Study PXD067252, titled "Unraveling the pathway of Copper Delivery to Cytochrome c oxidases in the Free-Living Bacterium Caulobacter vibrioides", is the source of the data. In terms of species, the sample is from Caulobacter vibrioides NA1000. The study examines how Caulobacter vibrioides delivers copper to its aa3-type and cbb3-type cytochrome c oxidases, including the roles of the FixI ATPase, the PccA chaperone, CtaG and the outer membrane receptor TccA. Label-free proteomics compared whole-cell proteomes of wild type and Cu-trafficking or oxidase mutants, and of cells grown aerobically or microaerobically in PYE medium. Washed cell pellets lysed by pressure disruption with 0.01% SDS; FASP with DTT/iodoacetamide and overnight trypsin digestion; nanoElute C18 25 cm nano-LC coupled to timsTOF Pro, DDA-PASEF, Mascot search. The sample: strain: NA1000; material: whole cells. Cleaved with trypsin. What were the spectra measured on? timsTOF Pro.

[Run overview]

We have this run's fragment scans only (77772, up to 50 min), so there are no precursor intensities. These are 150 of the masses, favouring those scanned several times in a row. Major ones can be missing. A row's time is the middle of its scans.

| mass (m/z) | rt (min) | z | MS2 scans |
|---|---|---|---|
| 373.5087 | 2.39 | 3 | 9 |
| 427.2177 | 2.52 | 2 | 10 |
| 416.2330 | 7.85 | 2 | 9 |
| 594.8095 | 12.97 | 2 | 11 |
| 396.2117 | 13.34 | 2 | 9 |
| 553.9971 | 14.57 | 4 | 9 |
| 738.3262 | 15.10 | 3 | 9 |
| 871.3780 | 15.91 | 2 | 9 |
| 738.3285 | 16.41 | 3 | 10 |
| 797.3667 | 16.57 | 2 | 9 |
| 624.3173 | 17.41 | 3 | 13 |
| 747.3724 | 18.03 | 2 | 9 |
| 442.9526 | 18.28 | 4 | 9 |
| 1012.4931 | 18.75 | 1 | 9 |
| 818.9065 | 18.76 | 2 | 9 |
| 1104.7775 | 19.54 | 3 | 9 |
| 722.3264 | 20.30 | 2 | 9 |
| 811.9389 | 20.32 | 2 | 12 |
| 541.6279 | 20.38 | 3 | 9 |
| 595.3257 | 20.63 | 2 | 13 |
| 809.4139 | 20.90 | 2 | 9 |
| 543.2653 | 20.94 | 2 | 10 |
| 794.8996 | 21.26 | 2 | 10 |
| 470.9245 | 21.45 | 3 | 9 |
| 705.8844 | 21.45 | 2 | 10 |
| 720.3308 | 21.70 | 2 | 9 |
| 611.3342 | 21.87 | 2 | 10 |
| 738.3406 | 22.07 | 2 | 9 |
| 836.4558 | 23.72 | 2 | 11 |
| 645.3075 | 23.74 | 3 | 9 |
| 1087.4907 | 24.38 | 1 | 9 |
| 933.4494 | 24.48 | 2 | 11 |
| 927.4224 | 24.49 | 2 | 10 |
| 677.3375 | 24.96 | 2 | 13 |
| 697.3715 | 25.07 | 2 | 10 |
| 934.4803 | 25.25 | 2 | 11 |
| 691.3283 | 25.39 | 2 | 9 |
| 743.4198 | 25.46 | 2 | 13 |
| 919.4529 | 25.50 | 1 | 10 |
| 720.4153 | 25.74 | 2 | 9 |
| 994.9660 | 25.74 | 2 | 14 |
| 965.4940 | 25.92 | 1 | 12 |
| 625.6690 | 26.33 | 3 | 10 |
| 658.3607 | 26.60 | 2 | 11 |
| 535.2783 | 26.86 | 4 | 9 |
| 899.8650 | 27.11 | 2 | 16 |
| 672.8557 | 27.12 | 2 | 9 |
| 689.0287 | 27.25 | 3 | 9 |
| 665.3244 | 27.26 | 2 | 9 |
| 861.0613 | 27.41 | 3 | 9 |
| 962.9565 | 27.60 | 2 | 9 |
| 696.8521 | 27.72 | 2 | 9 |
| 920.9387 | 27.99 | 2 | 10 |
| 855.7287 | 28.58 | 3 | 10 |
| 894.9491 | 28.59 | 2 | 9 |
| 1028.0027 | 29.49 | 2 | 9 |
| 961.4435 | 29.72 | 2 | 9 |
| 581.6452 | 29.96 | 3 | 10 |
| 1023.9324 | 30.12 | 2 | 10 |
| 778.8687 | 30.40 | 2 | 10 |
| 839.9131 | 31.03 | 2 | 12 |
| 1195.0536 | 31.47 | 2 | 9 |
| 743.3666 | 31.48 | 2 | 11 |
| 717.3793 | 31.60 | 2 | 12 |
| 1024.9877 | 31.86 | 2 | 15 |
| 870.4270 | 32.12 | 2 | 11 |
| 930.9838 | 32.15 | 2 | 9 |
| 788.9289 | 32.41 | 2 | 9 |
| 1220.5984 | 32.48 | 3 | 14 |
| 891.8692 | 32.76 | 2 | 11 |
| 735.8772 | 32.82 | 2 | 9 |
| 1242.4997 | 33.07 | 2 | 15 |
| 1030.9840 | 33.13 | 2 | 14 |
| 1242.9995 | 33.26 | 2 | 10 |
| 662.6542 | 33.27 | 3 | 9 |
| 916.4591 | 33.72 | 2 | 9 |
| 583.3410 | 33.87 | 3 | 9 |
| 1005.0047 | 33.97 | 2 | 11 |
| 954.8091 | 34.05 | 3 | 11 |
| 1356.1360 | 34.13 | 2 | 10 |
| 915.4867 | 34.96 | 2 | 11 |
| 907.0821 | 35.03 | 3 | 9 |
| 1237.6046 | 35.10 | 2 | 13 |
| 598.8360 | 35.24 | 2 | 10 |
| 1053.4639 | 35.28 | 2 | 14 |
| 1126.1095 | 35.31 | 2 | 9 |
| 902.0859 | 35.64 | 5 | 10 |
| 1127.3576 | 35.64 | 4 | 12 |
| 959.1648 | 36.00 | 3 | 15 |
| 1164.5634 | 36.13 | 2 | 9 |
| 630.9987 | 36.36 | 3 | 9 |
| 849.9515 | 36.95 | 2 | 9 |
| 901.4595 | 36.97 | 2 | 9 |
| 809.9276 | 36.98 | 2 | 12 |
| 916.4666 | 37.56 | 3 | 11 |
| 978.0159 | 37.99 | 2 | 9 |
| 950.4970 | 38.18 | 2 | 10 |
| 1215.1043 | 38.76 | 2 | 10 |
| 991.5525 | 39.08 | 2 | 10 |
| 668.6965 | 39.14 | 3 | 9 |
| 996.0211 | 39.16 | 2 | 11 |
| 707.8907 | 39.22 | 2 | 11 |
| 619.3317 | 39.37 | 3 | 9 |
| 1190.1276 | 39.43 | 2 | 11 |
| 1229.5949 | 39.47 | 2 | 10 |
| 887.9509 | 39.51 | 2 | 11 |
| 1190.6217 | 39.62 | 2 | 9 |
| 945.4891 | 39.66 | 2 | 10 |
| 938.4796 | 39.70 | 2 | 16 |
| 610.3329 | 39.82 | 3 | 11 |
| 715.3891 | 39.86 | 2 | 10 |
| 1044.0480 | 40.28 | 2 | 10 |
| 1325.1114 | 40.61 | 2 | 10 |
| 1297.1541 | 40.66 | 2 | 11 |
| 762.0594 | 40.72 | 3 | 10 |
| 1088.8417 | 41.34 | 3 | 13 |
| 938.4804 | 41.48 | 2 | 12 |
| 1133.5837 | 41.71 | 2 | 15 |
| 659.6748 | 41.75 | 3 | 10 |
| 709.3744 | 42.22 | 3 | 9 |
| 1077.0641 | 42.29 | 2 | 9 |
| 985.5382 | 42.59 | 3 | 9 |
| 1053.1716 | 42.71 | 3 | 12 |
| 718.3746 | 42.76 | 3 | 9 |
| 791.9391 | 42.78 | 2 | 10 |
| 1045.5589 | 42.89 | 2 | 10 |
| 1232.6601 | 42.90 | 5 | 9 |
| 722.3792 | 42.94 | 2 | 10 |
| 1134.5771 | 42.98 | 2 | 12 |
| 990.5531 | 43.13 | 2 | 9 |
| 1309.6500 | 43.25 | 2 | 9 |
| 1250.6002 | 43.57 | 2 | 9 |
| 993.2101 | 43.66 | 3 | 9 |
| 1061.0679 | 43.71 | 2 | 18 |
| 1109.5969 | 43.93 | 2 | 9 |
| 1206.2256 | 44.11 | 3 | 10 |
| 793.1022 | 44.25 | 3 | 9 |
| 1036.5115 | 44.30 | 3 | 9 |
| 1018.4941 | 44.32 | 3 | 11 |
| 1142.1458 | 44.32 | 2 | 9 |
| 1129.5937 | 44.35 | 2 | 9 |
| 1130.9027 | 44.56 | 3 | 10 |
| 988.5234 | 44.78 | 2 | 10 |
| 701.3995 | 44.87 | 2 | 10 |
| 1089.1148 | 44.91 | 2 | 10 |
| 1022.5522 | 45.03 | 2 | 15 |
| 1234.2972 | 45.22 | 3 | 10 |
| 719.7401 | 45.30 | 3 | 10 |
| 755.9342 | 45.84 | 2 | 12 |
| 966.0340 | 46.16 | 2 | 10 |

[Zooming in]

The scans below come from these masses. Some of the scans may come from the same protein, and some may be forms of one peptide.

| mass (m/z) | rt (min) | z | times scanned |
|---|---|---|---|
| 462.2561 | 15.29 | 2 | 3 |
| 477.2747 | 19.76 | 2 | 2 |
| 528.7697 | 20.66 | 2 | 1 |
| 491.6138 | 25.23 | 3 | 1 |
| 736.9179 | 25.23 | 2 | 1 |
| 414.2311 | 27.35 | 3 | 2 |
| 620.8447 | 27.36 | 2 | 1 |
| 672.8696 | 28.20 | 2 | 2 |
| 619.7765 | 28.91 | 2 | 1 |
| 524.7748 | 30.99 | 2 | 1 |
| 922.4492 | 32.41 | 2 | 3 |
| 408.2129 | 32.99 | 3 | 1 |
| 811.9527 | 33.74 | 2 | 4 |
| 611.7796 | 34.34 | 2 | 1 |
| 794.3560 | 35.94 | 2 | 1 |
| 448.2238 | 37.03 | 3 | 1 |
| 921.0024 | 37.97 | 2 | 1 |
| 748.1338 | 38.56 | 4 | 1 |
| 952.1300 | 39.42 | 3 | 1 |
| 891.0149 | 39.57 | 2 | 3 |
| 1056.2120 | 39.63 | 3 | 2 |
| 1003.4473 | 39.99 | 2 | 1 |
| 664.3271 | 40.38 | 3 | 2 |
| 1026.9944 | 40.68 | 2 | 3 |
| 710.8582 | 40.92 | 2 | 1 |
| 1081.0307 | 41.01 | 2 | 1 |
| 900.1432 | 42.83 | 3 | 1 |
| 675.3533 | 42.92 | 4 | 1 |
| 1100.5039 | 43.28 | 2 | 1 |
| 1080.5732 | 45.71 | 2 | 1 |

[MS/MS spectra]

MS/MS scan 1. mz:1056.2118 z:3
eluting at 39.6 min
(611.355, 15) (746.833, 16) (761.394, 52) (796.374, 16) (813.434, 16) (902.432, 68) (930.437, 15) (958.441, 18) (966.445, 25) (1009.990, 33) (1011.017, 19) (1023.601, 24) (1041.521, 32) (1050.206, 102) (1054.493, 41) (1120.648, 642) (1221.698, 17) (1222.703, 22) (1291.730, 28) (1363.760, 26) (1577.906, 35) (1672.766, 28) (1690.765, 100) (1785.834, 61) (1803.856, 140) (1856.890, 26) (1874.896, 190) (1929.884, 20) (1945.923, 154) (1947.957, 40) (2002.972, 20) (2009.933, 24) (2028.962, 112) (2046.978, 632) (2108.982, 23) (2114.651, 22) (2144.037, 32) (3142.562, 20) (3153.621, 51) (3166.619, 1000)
Candidate peptides: {"GPHDIQIGGEGGEDQVTIAATPPLALNSGPVR": "90%"}
Fragment annotation: 1023.601 y10, 1120.648 y11, 1221.698 y12, 611.355 y12(2+), 1363.760 y14, 1577.906 y16, 761.394 b7, 1690.765 b17, 1803.856 b18, 902.432 b18(2+), 1874.896 b19, 1945.923 b20, 2046.978 b21, 2144.037 b22, 1672.766 b17-18, 1785.834 b18-18, 1856.890 b19-18, 2028.962 b21-18, 1050.206 parent-18(3+), 3166.619 parent, 1222.703 y12 M+1

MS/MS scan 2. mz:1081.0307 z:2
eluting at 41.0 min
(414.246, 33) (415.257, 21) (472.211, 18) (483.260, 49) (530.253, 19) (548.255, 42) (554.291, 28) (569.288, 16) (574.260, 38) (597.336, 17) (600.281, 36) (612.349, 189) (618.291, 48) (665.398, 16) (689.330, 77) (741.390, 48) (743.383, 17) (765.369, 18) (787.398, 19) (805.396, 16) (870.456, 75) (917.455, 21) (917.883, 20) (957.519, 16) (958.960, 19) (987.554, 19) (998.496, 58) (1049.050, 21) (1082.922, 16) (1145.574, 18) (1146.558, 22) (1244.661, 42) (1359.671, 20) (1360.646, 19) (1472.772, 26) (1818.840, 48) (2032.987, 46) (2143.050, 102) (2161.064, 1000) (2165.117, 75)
Candidate peptides: {"AGTLGM[+15.9949]AALDVFEQEPTPAAR": "99%"}
Fragment annotation: 414.246 y4, 612.349 y6, 741.390 y7, 998.496 y9, 1145.574 y10, 1359.671 y12, 1818.840 y17, 2032.987 y19, 618.291 b7, 689.330 b8, 917.455 b10, 483.260 b6-64, 554.291 b7-64, 600.281 b7-18, 2161.064 parent

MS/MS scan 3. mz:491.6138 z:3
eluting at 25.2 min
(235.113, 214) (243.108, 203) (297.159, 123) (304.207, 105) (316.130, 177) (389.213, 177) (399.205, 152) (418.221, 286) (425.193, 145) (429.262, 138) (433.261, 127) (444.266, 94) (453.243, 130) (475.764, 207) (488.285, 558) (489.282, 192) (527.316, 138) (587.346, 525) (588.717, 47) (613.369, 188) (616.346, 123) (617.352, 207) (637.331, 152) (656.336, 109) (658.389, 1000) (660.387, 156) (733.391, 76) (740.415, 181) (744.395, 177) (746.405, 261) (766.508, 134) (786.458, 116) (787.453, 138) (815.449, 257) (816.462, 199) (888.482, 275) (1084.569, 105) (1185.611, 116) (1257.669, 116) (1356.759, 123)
Candidate peptides: {"KLMTAAAGAAVGGAGVK": "90%"}
Fragment annotation: 488.285 y6, 587.346 y7, 658.389 y8, 786.458 y10, 616.346 b6, 744.395 b8, 815.449 b9, 787.453 a9, 243.108 internal GGAG

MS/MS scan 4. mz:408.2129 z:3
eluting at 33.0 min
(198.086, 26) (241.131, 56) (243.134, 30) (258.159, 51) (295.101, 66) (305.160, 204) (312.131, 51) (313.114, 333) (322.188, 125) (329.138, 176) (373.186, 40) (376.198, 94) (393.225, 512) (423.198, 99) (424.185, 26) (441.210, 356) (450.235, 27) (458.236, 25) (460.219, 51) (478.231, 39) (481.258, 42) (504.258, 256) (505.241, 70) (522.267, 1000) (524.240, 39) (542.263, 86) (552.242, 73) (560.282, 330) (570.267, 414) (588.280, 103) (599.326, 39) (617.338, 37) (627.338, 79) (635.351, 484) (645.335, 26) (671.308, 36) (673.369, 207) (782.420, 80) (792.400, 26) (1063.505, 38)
Candidate peptides: none found

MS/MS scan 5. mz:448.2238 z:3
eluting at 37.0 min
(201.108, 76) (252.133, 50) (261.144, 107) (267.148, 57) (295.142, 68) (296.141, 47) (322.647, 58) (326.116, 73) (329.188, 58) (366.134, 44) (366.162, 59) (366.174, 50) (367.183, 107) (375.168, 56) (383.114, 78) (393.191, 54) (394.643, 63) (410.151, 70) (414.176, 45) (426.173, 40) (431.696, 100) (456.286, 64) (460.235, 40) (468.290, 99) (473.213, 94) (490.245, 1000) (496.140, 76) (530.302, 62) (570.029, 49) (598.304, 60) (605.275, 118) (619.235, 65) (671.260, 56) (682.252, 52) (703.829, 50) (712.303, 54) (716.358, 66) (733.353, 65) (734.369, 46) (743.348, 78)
Candidate peptides: {"FFIAMKDPMSR": "90%"}
Fragment annotation: 393.191 y3, 490.245 y4, 605.275 y5, 733.353 y6, 367.183 y6(2+), 598.304 y10(2+), 295.142 b2, 473.213 y4-17, 267.148 a2, 375.168 internal MKD

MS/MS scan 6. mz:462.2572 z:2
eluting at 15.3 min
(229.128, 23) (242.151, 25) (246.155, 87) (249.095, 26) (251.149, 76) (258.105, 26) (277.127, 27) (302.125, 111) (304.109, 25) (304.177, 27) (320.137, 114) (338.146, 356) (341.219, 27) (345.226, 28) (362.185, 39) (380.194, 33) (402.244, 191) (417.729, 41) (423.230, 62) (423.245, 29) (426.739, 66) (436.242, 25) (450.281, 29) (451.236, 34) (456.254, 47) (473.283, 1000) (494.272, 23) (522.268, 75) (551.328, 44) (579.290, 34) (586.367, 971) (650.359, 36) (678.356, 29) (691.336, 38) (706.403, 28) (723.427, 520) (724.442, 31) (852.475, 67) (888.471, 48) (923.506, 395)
Candidate peptides: {"AEHLAGVAR": "99%"}
Fragment annotation: 246.155 y2, 345.226 y3, 402.244 y4, 473.283 y5, 586.367 y6, 723.427 y7, 852.475 y8, 426.739 y8(2+), 338.146 b3, 451.236 b4, 522.268 b5, 579.290 b6, 678.356 b7, 229.128 y2-17, 456.254 y5-17, 706.403 y7-17, 417.729 y8-18(2+), 320.137 b3-18, 494.272 a5, 650.359 a7, 923.506 parent, 242.151 internal LAG, 251.149 internal HL, 341.219 internal LAGV, 362.185 internal EHL-18, 380.194 internal EHL

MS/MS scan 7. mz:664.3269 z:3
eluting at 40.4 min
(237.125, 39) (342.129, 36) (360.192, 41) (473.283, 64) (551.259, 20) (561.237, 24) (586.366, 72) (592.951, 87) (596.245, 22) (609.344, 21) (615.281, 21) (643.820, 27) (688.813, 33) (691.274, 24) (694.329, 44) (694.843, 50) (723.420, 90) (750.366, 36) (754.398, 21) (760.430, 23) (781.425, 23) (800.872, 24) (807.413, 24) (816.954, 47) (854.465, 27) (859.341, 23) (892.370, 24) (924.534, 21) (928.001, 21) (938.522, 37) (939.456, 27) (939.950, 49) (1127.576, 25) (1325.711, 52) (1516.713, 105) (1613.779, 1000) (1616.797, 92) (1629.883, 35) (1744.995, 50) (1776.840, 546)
Against scan 6, the neutral mass is about 1067.46 Da heavier. Shared peaks include scan 6's y5, y6 and y7.
Candidate peptides: {"LTYPEDFAMAEHLAGVAR": "90%"}
Fragment annotation: 473.283 y5, 586.366 y6, 723.420 y7, 1516.713 y14, 1613.779 y15, 1776.840 y16, 592.951 y16(3+), 939.456 y17(2+), 360.192 b3-18, 342.129 internal PED, 691.274 internal PEDFAM, 939.950 y17(2+) M+1

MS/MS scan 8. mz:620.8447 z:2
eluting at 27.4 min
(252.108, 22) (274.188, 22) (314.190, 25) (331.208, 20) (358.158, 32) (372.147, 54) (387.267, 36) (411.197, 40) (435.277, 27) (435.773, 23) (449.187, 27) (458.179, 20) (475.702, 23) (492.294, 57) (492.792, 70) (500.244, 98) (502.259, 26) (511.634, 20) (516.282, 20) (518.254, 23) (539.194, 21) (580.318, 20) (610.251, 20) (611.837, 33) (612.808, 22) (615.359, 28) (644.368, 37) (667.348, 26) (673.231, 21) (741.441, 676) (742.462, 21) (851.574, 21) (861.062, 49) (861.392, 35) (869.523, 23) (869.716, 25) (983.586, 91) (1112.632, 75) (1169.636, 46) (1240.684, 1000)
Candidate peptides: {"AGEGGKPAWLVR": "99%"}
Fragment annotation: 274.188 y2, 387.267 y3, 741.441 y6, 869.523 y7, 435.277 y7(2+), 983.586 y9, 492.294 y9(2+), 1112.632 y10, 1169.636 y11, 372.147 b5, 500.244 b6, 611.837 parent-18(2+), 1240.684 parent, 492.792 y9(2+) M+1

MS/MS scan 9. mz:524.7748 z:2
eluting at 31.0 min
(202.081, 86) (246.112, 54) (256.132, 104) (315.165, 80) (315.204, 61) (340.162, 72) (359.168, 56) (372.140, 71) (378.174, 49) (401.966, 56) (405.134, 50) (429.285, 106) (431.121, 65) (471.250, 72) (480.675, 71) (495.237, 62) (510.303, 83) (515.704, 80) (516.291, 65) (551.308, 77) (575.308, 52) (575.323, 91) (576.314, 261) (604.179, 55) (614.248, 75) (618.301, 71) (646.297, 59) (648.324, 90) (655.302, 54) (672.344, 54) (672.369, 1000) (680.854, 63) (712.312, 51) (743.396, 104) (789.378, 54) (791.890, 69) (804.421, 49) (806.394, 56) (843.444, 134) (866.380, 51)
Candidate peptides: not identified

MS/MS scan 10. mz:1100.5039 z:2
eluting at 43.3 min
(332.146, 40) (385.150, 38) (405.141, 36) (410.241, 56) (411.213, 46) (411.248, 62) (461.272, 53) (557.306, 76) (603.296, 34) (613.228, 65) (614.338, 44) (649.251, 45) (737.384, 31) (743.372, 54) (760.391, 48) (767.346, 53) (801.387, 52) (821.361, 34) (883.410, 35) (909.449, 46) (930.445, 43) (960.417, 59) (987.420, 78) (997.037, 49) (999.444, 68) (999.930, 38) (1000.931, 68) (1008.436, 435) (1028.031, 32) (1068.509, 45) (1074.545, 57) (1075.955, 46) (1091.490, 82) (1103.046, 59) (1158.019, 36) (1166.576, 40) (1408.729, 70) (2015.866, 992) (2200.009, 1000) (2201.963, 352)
Candidate peptides: {"LAPQFGETM[+15.9949]VDLDGWDFDK": "90%"}
Fragment annotation: 767.346 y6, 2015.866 y17, 1008.436 y17(2+), 410.241 b4, 557.306 b5, 614.338 b6, 743.372 b7, 999.444 y17-18(2+), 999.930 y17-17(2+), 1091.490 parent-18(2+)

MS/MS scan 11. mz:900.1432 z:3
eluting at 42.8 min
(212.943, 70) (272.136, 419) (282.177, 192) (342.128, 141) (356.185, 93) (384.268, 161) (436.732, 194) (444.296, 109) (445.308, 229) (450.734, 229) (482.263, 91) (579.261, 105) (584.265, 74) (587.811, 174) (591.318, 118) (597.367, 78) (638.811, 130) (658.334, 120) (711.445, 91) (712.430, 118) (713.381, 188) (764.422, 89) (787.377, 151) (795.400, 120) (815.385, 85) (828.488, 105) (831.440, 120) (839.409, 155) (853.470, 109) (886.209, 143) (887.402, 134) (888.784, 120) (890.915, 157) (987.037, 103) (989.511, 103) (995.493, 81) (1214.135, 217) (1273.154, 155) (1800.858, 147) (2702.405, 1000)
Candidate peptides: {"RDPAFAEIPALMLTAQTSPEDIRR": "90%"}
Fragment annotation: 444.296 y3, 436.732 y7(2+), 1214.135 y22(2+), 272.136 b2, 658.334 b6, 787.377 b7, 450.734 b8(2+), 591.318 b11(2+), 713.381 b13(2+), 342.128 internal PED

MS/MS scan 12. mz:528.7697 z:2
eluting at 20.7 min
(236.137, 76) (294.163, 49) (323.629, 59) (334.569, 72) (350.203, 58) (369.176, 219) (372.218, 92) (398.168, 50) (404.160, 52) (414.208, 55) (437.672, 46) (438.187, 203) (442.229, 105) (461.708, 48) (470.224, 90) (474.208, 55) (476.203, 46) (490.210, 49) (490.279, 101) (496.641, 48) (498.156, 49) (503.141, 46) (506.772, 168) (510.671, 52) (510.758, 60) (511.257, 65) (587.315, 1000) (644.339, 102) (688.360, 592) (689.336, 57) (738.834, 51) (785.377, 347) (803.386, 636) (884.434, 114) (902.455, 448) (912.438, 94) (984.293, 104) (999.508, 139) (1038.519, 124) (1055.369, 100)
Candidate peptides: {"GPVDTPESVR": "99%"}
Fragment annotation: 587.315 y5, 294.163 y5(2+), 688.360 y6, 803.386 y7, 902.455 y8, 999.508 y9, 369.176 b4, 470.224 b5, 785.377 y7-18, 236.137 b3-18, 442.229 a5

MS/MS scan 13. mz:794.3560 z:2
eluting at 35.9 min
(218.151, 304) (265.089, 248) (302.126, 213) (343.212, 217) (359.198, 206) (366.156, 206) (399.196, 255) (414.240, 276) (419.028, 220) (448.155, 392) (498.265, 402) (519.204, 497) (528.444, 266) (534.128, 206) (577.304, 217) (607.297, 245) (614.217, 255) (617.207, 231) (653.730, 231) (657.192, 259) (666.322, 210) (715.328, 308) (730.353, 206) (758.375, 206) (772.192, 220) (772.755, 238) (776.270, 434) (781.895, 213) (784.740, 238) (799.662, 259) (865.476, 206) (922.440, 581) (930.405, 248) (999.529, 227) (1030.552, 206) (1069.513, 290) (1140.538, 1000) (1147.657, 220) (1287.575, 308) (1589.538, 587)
Candidate peptides: {"NWM[+15.9949]AFGAGAQESFR": "90%"}
Fragment annotation: 666.322 y5, 922.440 y9, 1069.513 y10, 1140.538 y11, 1287.575 y12, 519.204 b4

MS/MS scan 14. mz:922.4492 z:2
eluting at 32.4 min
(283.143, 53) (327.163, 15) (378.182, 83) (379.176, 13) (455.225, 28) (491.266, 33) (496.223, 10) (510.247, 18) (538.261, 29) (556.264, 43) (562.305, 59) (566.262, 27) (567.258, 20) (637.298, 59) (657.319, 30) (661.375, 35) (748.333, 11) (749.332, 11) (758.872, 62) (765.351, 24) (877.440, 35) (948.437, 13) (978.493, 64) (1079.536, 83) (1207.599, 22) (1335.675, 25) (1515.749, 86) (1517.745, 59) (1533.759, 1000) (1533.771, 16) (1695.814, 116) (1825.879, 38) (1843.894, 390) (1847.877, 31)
Candidate peptides: {"FYPTGAQTTSEVAIC[+57.0215]AK": "99%"}
Fragment annotation: 378.182 y3, 491.266 y4, 562.305 y5, 661.375 y6, 877.440 y8, 978.493 y9, 1079.536 y10, 1207.599 y11, 1533.759 y15, 566.262 b5, 637.298 b6, 765.351 b7, 1515.749 y15-18, 758.872 y15-17(2+), 748.333 b7-17, 283.143 a2, 1843.894 parent, 455.225 internal PTGAQ

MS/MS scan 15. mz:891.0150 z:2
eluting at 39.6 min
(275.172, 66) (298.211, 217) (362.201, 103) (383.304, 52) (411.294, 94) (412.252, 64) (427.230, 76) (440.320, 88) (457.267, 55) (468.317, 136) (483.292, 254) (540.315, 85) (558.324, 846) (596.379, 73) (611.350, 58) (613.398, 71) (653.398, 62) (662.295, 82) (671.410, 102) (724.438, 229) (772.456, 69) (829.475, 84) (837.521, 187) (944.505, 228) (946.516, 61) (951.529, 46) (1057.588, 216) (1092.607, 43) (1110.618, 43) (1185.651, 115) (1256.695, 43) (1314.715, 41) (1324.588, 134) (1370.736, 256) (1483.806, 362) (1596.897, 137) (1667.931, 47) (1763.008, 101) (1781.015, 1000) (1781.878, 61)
Candidate peptides: unidentified
Part of the spectrum fits: IAIIGGAQLNGTIPVSGAK [z=2] - 275.172 y3, 298.211 b3, 362.201 y4, 411.294 b4, 468.317 b5, 558.324 y6, 596.379 b7, 671.410 y7, 724.438 b8, 772.456 y8, 829.475 y9, 837.521 b9

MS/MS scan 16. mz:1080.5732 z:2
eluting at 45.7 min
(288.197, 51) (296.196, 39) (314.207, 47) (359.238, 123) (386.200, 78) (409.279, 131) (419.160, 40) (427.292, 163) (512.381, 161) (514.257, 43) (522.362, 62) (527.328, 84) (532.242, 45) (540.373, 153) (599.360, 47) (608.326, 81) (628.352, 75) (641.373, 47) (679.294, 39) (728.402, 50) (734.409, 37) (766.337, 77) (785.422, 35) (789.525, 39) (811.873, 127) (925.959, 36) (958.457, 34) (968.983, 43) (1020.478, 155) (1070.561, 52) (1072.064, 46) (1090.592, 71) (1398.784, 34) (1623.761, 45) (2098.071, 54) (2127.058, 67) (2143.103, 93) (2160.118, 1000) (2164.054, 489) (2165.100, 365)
Candidate peptides: {"ASNIQLNDTIDQLDFIALR": "90%"}
Fragment annotation: 288.197 y2, 359.238 y3, 734.409 y6, 1090.592 y9, 386.200 b4, 514.257 b5, 1070.561 b10, 1072.064 parent-17(2+), 2160.118 parent

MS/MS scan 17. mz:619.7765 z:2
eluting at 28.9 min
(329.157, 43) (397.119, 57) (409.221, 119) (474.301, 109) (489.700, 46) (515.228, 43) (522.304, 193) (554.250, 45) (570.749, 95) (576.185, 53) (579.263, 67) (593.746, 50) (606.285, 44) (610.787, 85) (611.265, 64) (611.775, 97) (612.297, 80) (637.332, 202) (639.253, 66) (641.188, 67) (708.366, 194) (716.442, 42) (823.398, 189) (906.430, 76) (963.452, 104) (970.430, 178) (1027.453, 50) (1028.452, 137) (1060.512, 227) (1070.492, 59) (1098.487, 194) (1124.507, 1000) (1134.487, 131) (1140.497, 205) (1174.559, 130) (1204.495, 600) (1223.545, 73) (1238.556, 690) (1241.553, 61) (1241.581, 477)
Candidate peptides: {"NPGM[+15.9949]DADLFSR": "99%"}
Fragment annotation: 409.221 y3, 522.304 y4, 637.332 y5, 708.366 y6, 823.398 y7, 970.430 y8, 1027.453 y9, 1124.507 y10, 906.430 y8-64, 963.452 y9-64, 1060.512 y10-64, 611.265 parent-17(2+), 1238.556 parent

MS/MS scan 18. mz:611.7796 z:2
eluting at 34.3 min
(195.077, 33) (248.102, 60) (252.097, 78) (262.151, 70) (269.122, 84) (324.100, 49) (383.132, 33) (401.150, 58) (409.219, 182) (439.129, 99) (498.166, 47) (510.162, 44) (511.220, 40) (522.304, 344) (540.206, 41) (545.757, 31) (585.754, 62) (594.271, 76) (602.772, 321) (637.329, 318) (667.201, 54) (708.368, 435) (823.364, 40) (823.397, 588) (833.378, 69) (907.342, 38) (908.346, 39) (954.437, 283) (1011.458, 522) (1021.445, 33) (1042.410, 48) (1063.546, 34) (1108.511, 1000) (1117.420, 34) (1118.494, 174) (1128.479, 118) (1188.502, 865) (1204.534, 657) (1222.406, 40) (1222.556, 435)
Relative to scan 17, this peptide measures about 15.99 Da lighter. Recurring here: scan 17's y3, y4, y5, y6 and y7. Shifted by that mass: that scan's y8 to 954.437, y9 to 1011.458, y10 to 1108.511.
Candidate peptides: {"NPGMDADLFSR": "99%"}
Fragment annotation: 262.151 y2, 409.219 y3, 522.304 y4, 637.329 y5, 708.368 y6, 823.397 y7, 954.437 y8, 1011.458 y9, 1108.511 y10, 269.122 b3, 545.757 y10-18(2+), 195.077 b2-17, 252.097 b3-17, 498.166 b5-17, 602.772 parent-18(2+), 1222.556 parent, 401.150 internal PGMD

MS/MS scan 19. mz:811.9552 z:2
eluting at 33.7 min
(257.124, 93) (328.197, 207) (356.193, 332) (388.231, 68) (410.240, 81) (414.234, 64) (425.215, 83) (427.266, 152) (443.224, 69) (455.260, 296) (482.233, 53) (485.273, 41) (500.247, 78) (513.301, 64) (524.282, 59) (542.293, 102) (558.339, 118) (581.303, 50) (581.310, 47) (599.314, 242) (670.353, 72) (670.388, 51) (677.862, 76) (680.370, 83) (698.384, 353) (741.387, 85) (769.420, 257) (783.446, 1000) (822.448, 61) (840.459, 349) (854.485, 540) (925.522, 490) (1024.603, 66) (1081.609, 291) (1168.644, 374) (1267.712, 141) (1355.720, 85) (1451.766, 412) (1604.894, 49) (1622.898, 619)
Candidate peptides: {"AGGAVVSGVAAPGAGLNVR": "99%"}
Fragment annotation: 388.231 y3, 558.339 y5, 783.446 y8, 854.485 y9, 925.522 y10, 1081.609 y12, 1168.644 y13, 1267.712 y14, 257.124 b4, 356.193 b5, 455.260 b6, 542.293 b7, 599.314 b8, 698.384 b9, 769.420 b10, 840.459 b11, 524.282 b7-18, 581.303 b8-18, 680.370 b9-18, 822.448 b11-18, 328.197 a5, 427.266 a6, 670.388 a9, 1622.898 parent

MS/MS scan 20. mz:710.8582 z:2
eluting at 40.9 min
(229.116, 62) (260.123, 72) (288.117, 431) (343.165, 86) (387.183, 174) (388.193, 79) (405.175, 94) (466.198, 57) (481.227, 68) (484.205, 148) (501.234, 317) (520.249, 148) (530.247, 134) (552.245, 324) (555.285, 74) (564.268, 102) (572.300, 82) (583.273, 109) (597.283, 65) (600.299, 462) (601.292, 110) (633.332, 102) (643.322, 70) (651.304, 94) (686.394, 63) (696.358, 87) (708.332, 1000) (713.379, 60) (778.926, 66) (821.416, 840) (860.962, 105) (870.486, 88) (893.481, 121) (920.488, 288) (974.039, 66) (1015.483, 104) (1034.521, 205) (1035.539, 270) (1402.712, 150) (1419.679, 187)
Candidate peptides: {"TGEVNVLGVFDDR": "99%"}
Fragment annotation: 405.175 y3, 552.245 y4, 651.304 y5, 708.332 y6, 821.416 y7, 920.488 y8, 1034.521 y9, 288.117 b3, 387.183 b4, 501.234 b5, 600.299 b6, 713.379 b7, 484.205 b5-17, 583.273 b6-17, 696.358 b7-17, 260.123 a3, 572.300 a6, 229.116 internal EV

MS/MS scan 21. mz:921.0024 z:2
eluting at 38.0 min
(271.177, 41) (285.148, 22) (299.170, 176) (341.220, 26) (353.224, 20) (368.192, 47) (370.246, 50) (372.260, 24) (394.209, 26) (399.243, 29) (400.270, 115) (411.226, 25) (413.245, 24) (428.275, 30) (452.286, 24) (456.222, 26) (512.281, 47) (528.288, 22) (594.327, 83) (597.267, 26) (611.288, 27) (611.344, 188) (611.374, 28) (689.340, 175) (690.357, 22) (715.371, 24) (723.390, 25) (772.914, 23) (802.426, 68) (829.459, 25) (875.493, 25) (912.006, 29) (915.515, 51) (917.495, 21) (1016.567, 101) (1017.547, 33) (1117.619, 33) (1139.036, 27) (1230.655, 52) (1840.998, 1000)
Candidate peptides: {"GGALVNVDVTLIC[+57.0215]ERPK": "99%"}
Fragment annotation: 400.270 y3, 689.340 y5, 802.426 y6, 915.515 y7, 1016.567 y8, 1230.655 y10, 299.170 b4, 512.281 b6, 611.344 b7, 594.327 b7-17, 271.177 a4, 912.006 parent-18(2+), 1840.998 parent, 341.220 internal GALV

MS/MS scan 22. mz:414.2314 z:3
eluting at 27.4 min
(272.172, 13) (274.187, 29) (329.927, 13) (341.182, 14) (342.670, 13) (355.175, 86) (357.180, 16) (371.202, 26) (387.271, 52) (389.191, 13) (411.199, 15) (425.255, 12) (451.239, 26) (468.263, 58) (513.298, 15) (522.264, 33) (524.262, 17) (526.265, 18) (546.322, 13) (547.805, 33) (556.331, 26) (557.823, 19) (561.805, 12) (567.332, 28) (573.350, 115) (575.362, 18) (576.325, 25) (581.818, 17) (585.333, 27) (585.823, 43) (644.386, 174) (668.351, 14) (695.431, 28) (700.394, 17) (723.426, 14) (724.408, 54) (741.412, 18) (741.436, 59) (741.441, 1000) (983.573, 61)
Same neutral mass as scan 8, in a different charge state and at about the same time. Recurring here: that scan's y2, y3, y6 and y9.
Candidate peptides: {"AGEGGKPAWLVR": "99%"}
Fragment annotation: 274.187 y2, 387.271 y3, 573.350 y4, 644.386 y5, 741.441 y6, 983.573 y9, 724.408 y6-17, 547.805 y10-18(2+), 355.175 internal PAW, 468.263 internal PAWL, 567.332 internal PAWLV

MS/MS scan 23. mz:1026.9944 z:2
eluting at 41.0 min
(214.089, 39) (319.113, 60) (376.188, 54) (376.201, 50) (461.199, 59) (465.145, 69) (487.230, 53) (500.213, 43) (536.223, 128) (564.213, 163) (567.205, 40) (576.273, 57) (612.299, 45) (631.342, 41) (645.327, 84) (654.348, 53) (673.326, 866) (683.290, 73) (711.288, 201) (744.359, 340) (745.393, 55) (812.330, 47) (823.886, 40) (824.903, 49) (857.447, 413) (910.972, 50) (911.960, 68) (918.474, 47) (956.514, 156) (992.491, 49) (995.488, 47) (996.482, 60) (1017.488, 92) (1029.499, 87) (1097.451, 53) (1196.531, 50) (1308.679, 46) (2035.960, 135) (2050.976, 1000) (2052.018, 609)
Candidate peptides: {"MADM[+15.9949]VFTGDLVLAPAEGSGR": "70%", "M[+15.9949]ADMVFTGDLVLAPAEGSGR": "25%"}
Fragment annotation under the best match: 376.188 y4, 576.273 y6, 673.326 y7, 744.359 y8, 857.447 y9, 956.514 y10, 745.393 y15(2+), 465.145 b4, 564.213 b5, 711.288 b6, 812.330 b7, 1097.451 b10, 1196.531 b11, 487.230 y5-18, 500.213 b5-64, 536.223 a5, 683.290 a6

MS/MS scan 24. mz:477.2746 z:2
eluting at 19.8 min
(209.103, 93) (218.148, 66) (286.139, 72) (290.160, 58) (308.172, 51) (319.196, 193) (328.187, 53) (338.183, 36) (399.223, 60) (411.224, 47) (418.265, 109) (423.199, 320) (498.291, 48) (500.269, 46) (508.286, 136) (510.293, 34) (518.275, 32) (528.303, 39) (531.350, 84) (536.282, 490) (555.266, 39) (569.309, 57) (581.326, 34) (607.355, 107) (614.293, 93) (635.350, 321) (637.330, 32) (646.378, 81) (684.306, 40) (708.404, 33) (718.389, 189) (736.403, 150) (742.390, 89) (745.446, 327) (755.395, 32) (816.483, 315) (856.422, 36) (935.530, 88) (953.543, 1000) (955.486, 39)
Candidate peptides: {"HAVDLVTAK": "99%"}
Fragment annotation: 218.148 y2, 319.196 y3, 418.265 y4, 531.350 y5, 646.378 y6, 745.446 y7, 816.483 y8, 209.103 b2, 308.172 b3, 423.199 b4, 536.282 b5, 635.350 b6, 736.403 b7, 290.160 b3-18, 518.275 b5-18, 718.389 b7-18, 508.286 a5, 607.355 a6, 708.404 a7, 953.543 parent, 286.139 internal AVD, 328.187 internal VDL, 399.223 internal AVDL

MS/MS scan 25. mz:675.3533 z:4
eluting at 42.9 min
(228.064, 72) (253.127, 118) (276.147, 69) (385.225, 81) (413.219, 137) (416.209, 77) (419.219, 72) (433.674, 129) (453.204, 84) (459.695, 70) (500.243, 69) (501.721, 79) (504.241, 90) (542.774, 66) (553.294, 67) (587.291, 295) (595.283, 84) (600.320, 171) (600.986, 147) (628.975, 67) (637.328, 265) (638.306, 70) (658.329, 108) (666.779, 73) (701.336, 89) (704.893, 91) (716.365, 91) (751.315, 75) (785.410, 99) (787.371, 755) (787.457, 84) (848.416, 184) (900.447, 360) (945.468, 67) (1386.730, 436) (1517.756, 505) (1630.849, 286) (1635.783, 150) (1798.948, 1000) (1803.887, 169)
Candidate peptides: {"RDPAFAEIPALMLTAQTSPEDIRR": "90%"}
Fragment annotation: 637.328 y11(2+), 1386.730 y12, 1517.756 y13, 1630.849 y14, 1798.948 y16, 600.320 y16(3+), 587.291 b5, 658.329 b6, 787.371 b7, 900.447 b8, 542.774 y9-17(2+), 413.219 internal PALM

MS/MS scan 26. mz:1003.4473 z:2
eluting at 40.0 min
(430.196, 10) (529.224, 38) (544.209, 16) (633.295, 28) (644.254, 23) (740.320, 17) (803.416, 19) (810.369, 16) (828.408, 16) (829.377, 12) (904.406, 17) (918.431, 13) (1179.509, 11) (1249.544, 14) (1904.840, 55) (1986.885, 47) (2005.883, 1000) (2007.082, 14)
Candidate peptides: {"TPDQSDLAEMDGLWNDAK": "90%"}
Fragment annotation: 633.295 y5, 803.416 y7, 918.431 y8, 1249.544 y11, 904.406 y16(2+), 1904.840 y17, 529.224 b5, 644.254 b6, 430.196 y4-17, 740.320 b7-17, 810.369 b8-18, 2005.883 parent

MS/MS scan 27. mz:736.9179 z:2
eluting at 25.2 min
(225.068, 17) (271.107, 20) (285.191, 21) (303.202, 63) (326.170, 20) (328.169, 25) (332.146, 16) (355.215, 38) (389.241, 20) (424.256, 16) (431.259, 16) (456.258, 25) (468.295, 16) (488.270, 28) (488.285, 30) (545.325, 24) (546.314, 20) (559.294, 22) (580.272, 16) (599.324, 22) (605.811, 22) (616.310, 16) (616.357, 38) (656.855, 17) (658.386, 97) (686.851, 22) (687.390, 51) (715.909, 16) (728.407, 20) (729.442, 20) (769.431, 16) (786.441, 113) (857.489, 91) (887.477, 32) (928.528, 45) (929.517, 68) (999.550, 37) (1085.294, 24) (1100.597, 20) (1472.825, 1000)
Same neutral mass as scan 3, at another charge and at about the same time. Shared peaks include that scan's b6, y6, y8 and y10.
Candidate peptides: {"KLMTAAAGAAVGGAGVK": "99%"}
Fragment annotation: 303.202 y3, 431.259 y5, 488.285 y6, 658.386 y8, 786.441 y10, 857.489 y11, 928.528 y12, 999.550 y13, 1100.597 y14, 616.357 b6, 687.390 b7, 285.191 y3-18, 769.431 y10-17, 355.215 b3-18, 456.258 b4-18, 599.324 b6-17, 605.811 b15-17(2+), 728.407 parent-17(2+), 1472.825 parent

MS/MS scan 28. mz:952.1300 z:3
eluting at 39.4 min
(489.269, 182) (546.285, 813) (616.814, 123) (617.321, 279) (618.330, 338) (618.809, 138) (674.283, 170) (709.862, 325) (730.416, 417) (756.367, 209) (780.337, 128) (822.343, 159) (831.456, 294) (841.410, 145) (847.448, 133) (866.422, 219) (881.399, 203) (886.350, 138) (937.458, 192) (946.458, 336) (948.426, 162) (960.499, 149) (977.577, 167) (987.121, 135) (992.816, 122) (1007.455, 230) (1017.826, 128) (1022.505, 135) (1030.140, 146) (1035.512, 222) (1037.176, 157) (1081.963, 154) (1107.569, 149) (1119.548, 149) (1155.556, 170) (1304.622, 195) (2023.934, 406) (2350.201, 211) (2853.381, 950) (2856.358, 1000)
Candidate peptides: {"LHPNEFGAAVAEC[+57.0215]INGSQQTLAGDLNK": "90%"}
Fragment annotation: 489.269 y4, 546.285 y5, 617.321 y6, 730.416 y7, 831.456 y8, 866.422 b8, 937.458 b9, 1107.569 b11, 618.809 b12(2+), 948.426 b18(2+), 2023.934 b19, 1119.548 b21(2+), 946.458 parent-17(3+)

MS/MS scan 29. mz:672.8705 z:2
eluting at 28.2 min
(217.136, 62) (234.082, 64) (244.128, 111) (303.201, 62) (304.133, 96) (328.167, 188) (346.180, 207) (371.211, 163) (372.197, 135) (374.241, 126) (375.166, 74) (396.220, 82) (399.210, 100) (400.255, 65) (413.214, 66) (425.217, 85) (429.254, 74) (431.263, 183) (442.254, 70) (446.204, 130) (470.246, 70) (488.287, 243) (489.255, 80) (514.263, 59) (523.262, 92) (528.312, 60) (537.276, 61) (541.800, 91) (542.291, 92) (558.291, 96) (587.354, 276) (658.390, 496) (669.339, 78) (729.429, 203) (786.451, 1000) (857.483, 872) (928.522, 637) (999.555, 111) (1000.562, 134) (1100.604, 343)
Against scan 3, the neutral mass is about 128.09 Da lighter. Shared peaks include scan 3's y6, y7, y8 and y10.
Candidate peptides: {"LMTAAAGAAVGGAGVK": "99%"}
Fragment annotation: 303.201 y3, 374.241 y4, 431.263 y5, 488.287 y6, 587.354 y7, 658.390 y8, 729.429 y9, 786.451 y10, 857.483 y11, 429.254 y11(2+), 928.522 y12, 999.555 y13, 1100.604 y14, 346.180 b3, 541.800 y14-18(2+), 542.291 y14-17(2+), 328.167 b3-18, 399.210 b4-18, 470.246 b5-18, 669.339 b8-18, 217.136 a2, 244.128 internal TAA, 304.133 internal MTA, 1000.562 y13 M+1

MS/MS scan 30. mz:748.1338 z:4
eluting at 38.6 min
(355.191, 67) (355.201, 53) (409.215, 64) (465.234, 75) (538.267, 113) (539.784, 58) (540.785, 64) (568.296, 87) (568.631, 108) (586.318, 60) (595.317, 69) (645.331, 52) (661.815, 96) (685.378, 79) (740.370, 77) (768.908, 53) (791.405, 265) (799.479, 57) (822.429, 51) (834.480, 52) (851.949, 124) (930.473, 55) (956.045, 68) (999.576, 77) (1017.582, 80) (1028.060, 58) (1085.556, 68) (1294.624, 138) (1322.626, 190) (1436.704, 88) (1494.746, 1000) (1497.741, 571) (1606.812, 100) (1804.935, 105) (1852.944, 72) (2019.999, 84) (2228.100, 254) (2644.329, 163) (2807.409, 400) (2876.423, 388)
Candidate peptides: {"IAYTSLLHADTTPIGLGAEHHATEAMIR": "90%"}
Fragment annotation: 791.405 y7, 1322.626 y12, 661.815 y12(2+), 851.949 y16(2+), 568.296 y16(3+), 2019.999 y19, 2228.100 y21, 2876.423 y27, 1085.556 b10, 768.908 b15-18(2+), 465.234 internal YTSL, 568.631 y16(3+) M+1

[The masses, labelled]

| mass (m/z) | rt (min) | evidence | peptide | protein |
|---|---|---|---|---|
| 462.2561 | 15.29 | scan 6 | AEHLAGVAR | ispDF |
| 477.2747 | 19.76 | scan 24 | HAVDLVTAK | ispDF |
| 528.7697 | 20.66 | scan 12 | GPVDTPESVR | hfsE |
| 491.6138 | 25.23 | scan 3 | KLMTAAAGAAVGGAGVK | Uncharacterized protein (A0A0H3CDE0) |
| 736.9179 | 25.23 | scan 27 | KLMTAAAGAAVGGAGVK | Uncharacterized protein (A0A0H3CDE0) |
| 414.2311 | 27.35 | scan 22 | AGEGGKPAWLVR | Heme chaperone-apocytochrome heme-lyase (A0A0H3CBM0) |
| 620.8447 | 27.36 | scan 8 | AGEGGKPAWLVR | Heme chaperone-apocytochrome heme-lyase (A0A0H3CBM0) |
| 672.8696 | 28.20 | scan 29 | LMTAAAGAAVGGAGVK | Uncharacterized protein (A0A0H3CDE0) |
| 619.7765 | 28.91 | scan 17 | NPGM[+15.9949]DADLFSR | Inner membrane protein (A0A0H3C2N3) |
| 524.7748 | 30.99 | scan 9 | unknown | - |
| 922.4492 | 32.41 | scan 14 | FYPTGAQTTSEVAIC[+57.0215]AK | Heme chaperone-apocytochrome heme-lyase (A0A0H3CBM0) |
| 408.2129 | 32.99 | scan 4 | unknown | - |
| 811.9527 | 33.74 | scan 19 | AGGAVVSGVAAPGAGLNVR | Lipoprotein (A0A0H3C750) |
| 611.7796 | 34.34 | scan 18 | NPGMDADLFSR | Inner membrane protein (A0A0H3C2N3) |
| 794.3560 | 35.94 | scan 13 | NWM[+15.9949]AFGAGAQESFR | Uncharacterized protein (A0A0H3CDE0) |
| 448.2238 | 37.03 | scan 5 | FFIAMKDPMSR | Lipoprotein (A0A0H3C750) |
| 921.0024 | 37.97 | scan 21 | GGALVNVDVTLIC[+57.0215]ERPK | ispDF |
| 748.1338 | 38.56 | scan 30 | IAYTSLLHADTTPIGLGAEHHATEAMIR | Triphenylmethane reductase (TMR)-like protein (A0A0H3CDD8) |
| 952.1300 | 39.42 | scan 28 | LHPNEFGAAVAEC[+57.0215]INGSQQTLAGDLNK | Uncharacterized protein (A0A0H3C8L3) |
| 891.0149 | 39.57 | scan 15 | unknown | - |
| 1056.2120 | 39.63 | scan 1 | GPHDIQIGGEGGEDQVTIAATPPLALNSGPVR | Lipoprotein (A0A0H3C750) |
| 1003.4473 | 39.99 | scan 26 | TPDQSDLAEMDGLWNDAK | Nucleoside triphosphate pyrophosphohydrolase (A0A0H3C8A3) |
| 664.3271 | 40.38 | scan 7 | LTYPEDFAMAEHLAGVAR | ispDF |
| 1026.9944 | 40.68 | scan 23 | MADM[+15.9949]VFTGDLVLAPAEGSGR (site uncertain) | Zn-dependent hydrolase, glyoxalase II family (A0A0H3C6Y7) |
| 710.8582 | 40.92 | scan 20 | TGEVNVLGVFDDR | hfsE |
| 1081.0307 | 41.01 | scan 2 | AGTLGM[+15.9949]AALDVFEQEPTPAAR | Gluconate 2-dehydrogenase (A0A0H3C9W1) |
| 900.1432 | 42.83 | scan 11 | RDPAFAEIPALMLTAQTSPEDIRR | Two-component receiver domain protein (A0A0H3C5W1) |
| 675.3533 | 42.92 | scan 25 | RDPAFAEIPALMLTAQTSPEDIRR | Two-component receiver domain protein (A0A0H3C5W1) |
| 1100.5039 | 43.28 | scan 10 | LAPQFGETM[+15.9949]VDLDGWDFDK | Zn-dependent hydrolase, glyoxalase II family (A0A0H3C6Y7) |
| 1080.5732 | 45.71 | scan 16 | ASNIQLNDTIDQLDFIALR | Zn-dependent hydrolase, glyoxalase II family (A0A0H3C6Y7) |

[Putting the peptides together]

- Scans 1, 5 and 19: 3 peptides of Lipoprotein (CCNA_01373, A0A0H3C750). These scans cover residues 161-179 and 196-238 of its 268 residues.
- Scans 3, 13, 27 and 29: 3 peptides of Uncharacterized protein (CCNA_03873, A0A0H3CDE0). These scans cover residues 53-83 of its 85 residues.
- Scans 6, 7, 21 and 24: 4 peptides of Bifunctional enzyme IspD/IspF (ispDF, B8GW85). These scans cover residues 206-223 and 303-328 of its 382 residues.
- Scans 8, 14 and 22: 2 peptides of Heme chaperone-apocytochrome heme-lyase (CCNA_02848, A0A0H3CBM0). These scans cover residues 576-592 and 606-617 of its 660 residues.
- Scans 10, 16 and 23: 3 peptides of Zn-dependent hydrolase, glyoxalase II family (CCNA_00483, A0A0H3C6Y7). These scans cover residues 104-122, 154-173 and 219-237 of its 281 residues.
- Scans 12 and 20: 2 peptides of Polyisoprenylphosphate hexose-1-phosphotransferase hfsE (hfsE, A0A0H3CAU6). These scans cover residues 196-208 and 455-464 of its 501 residues.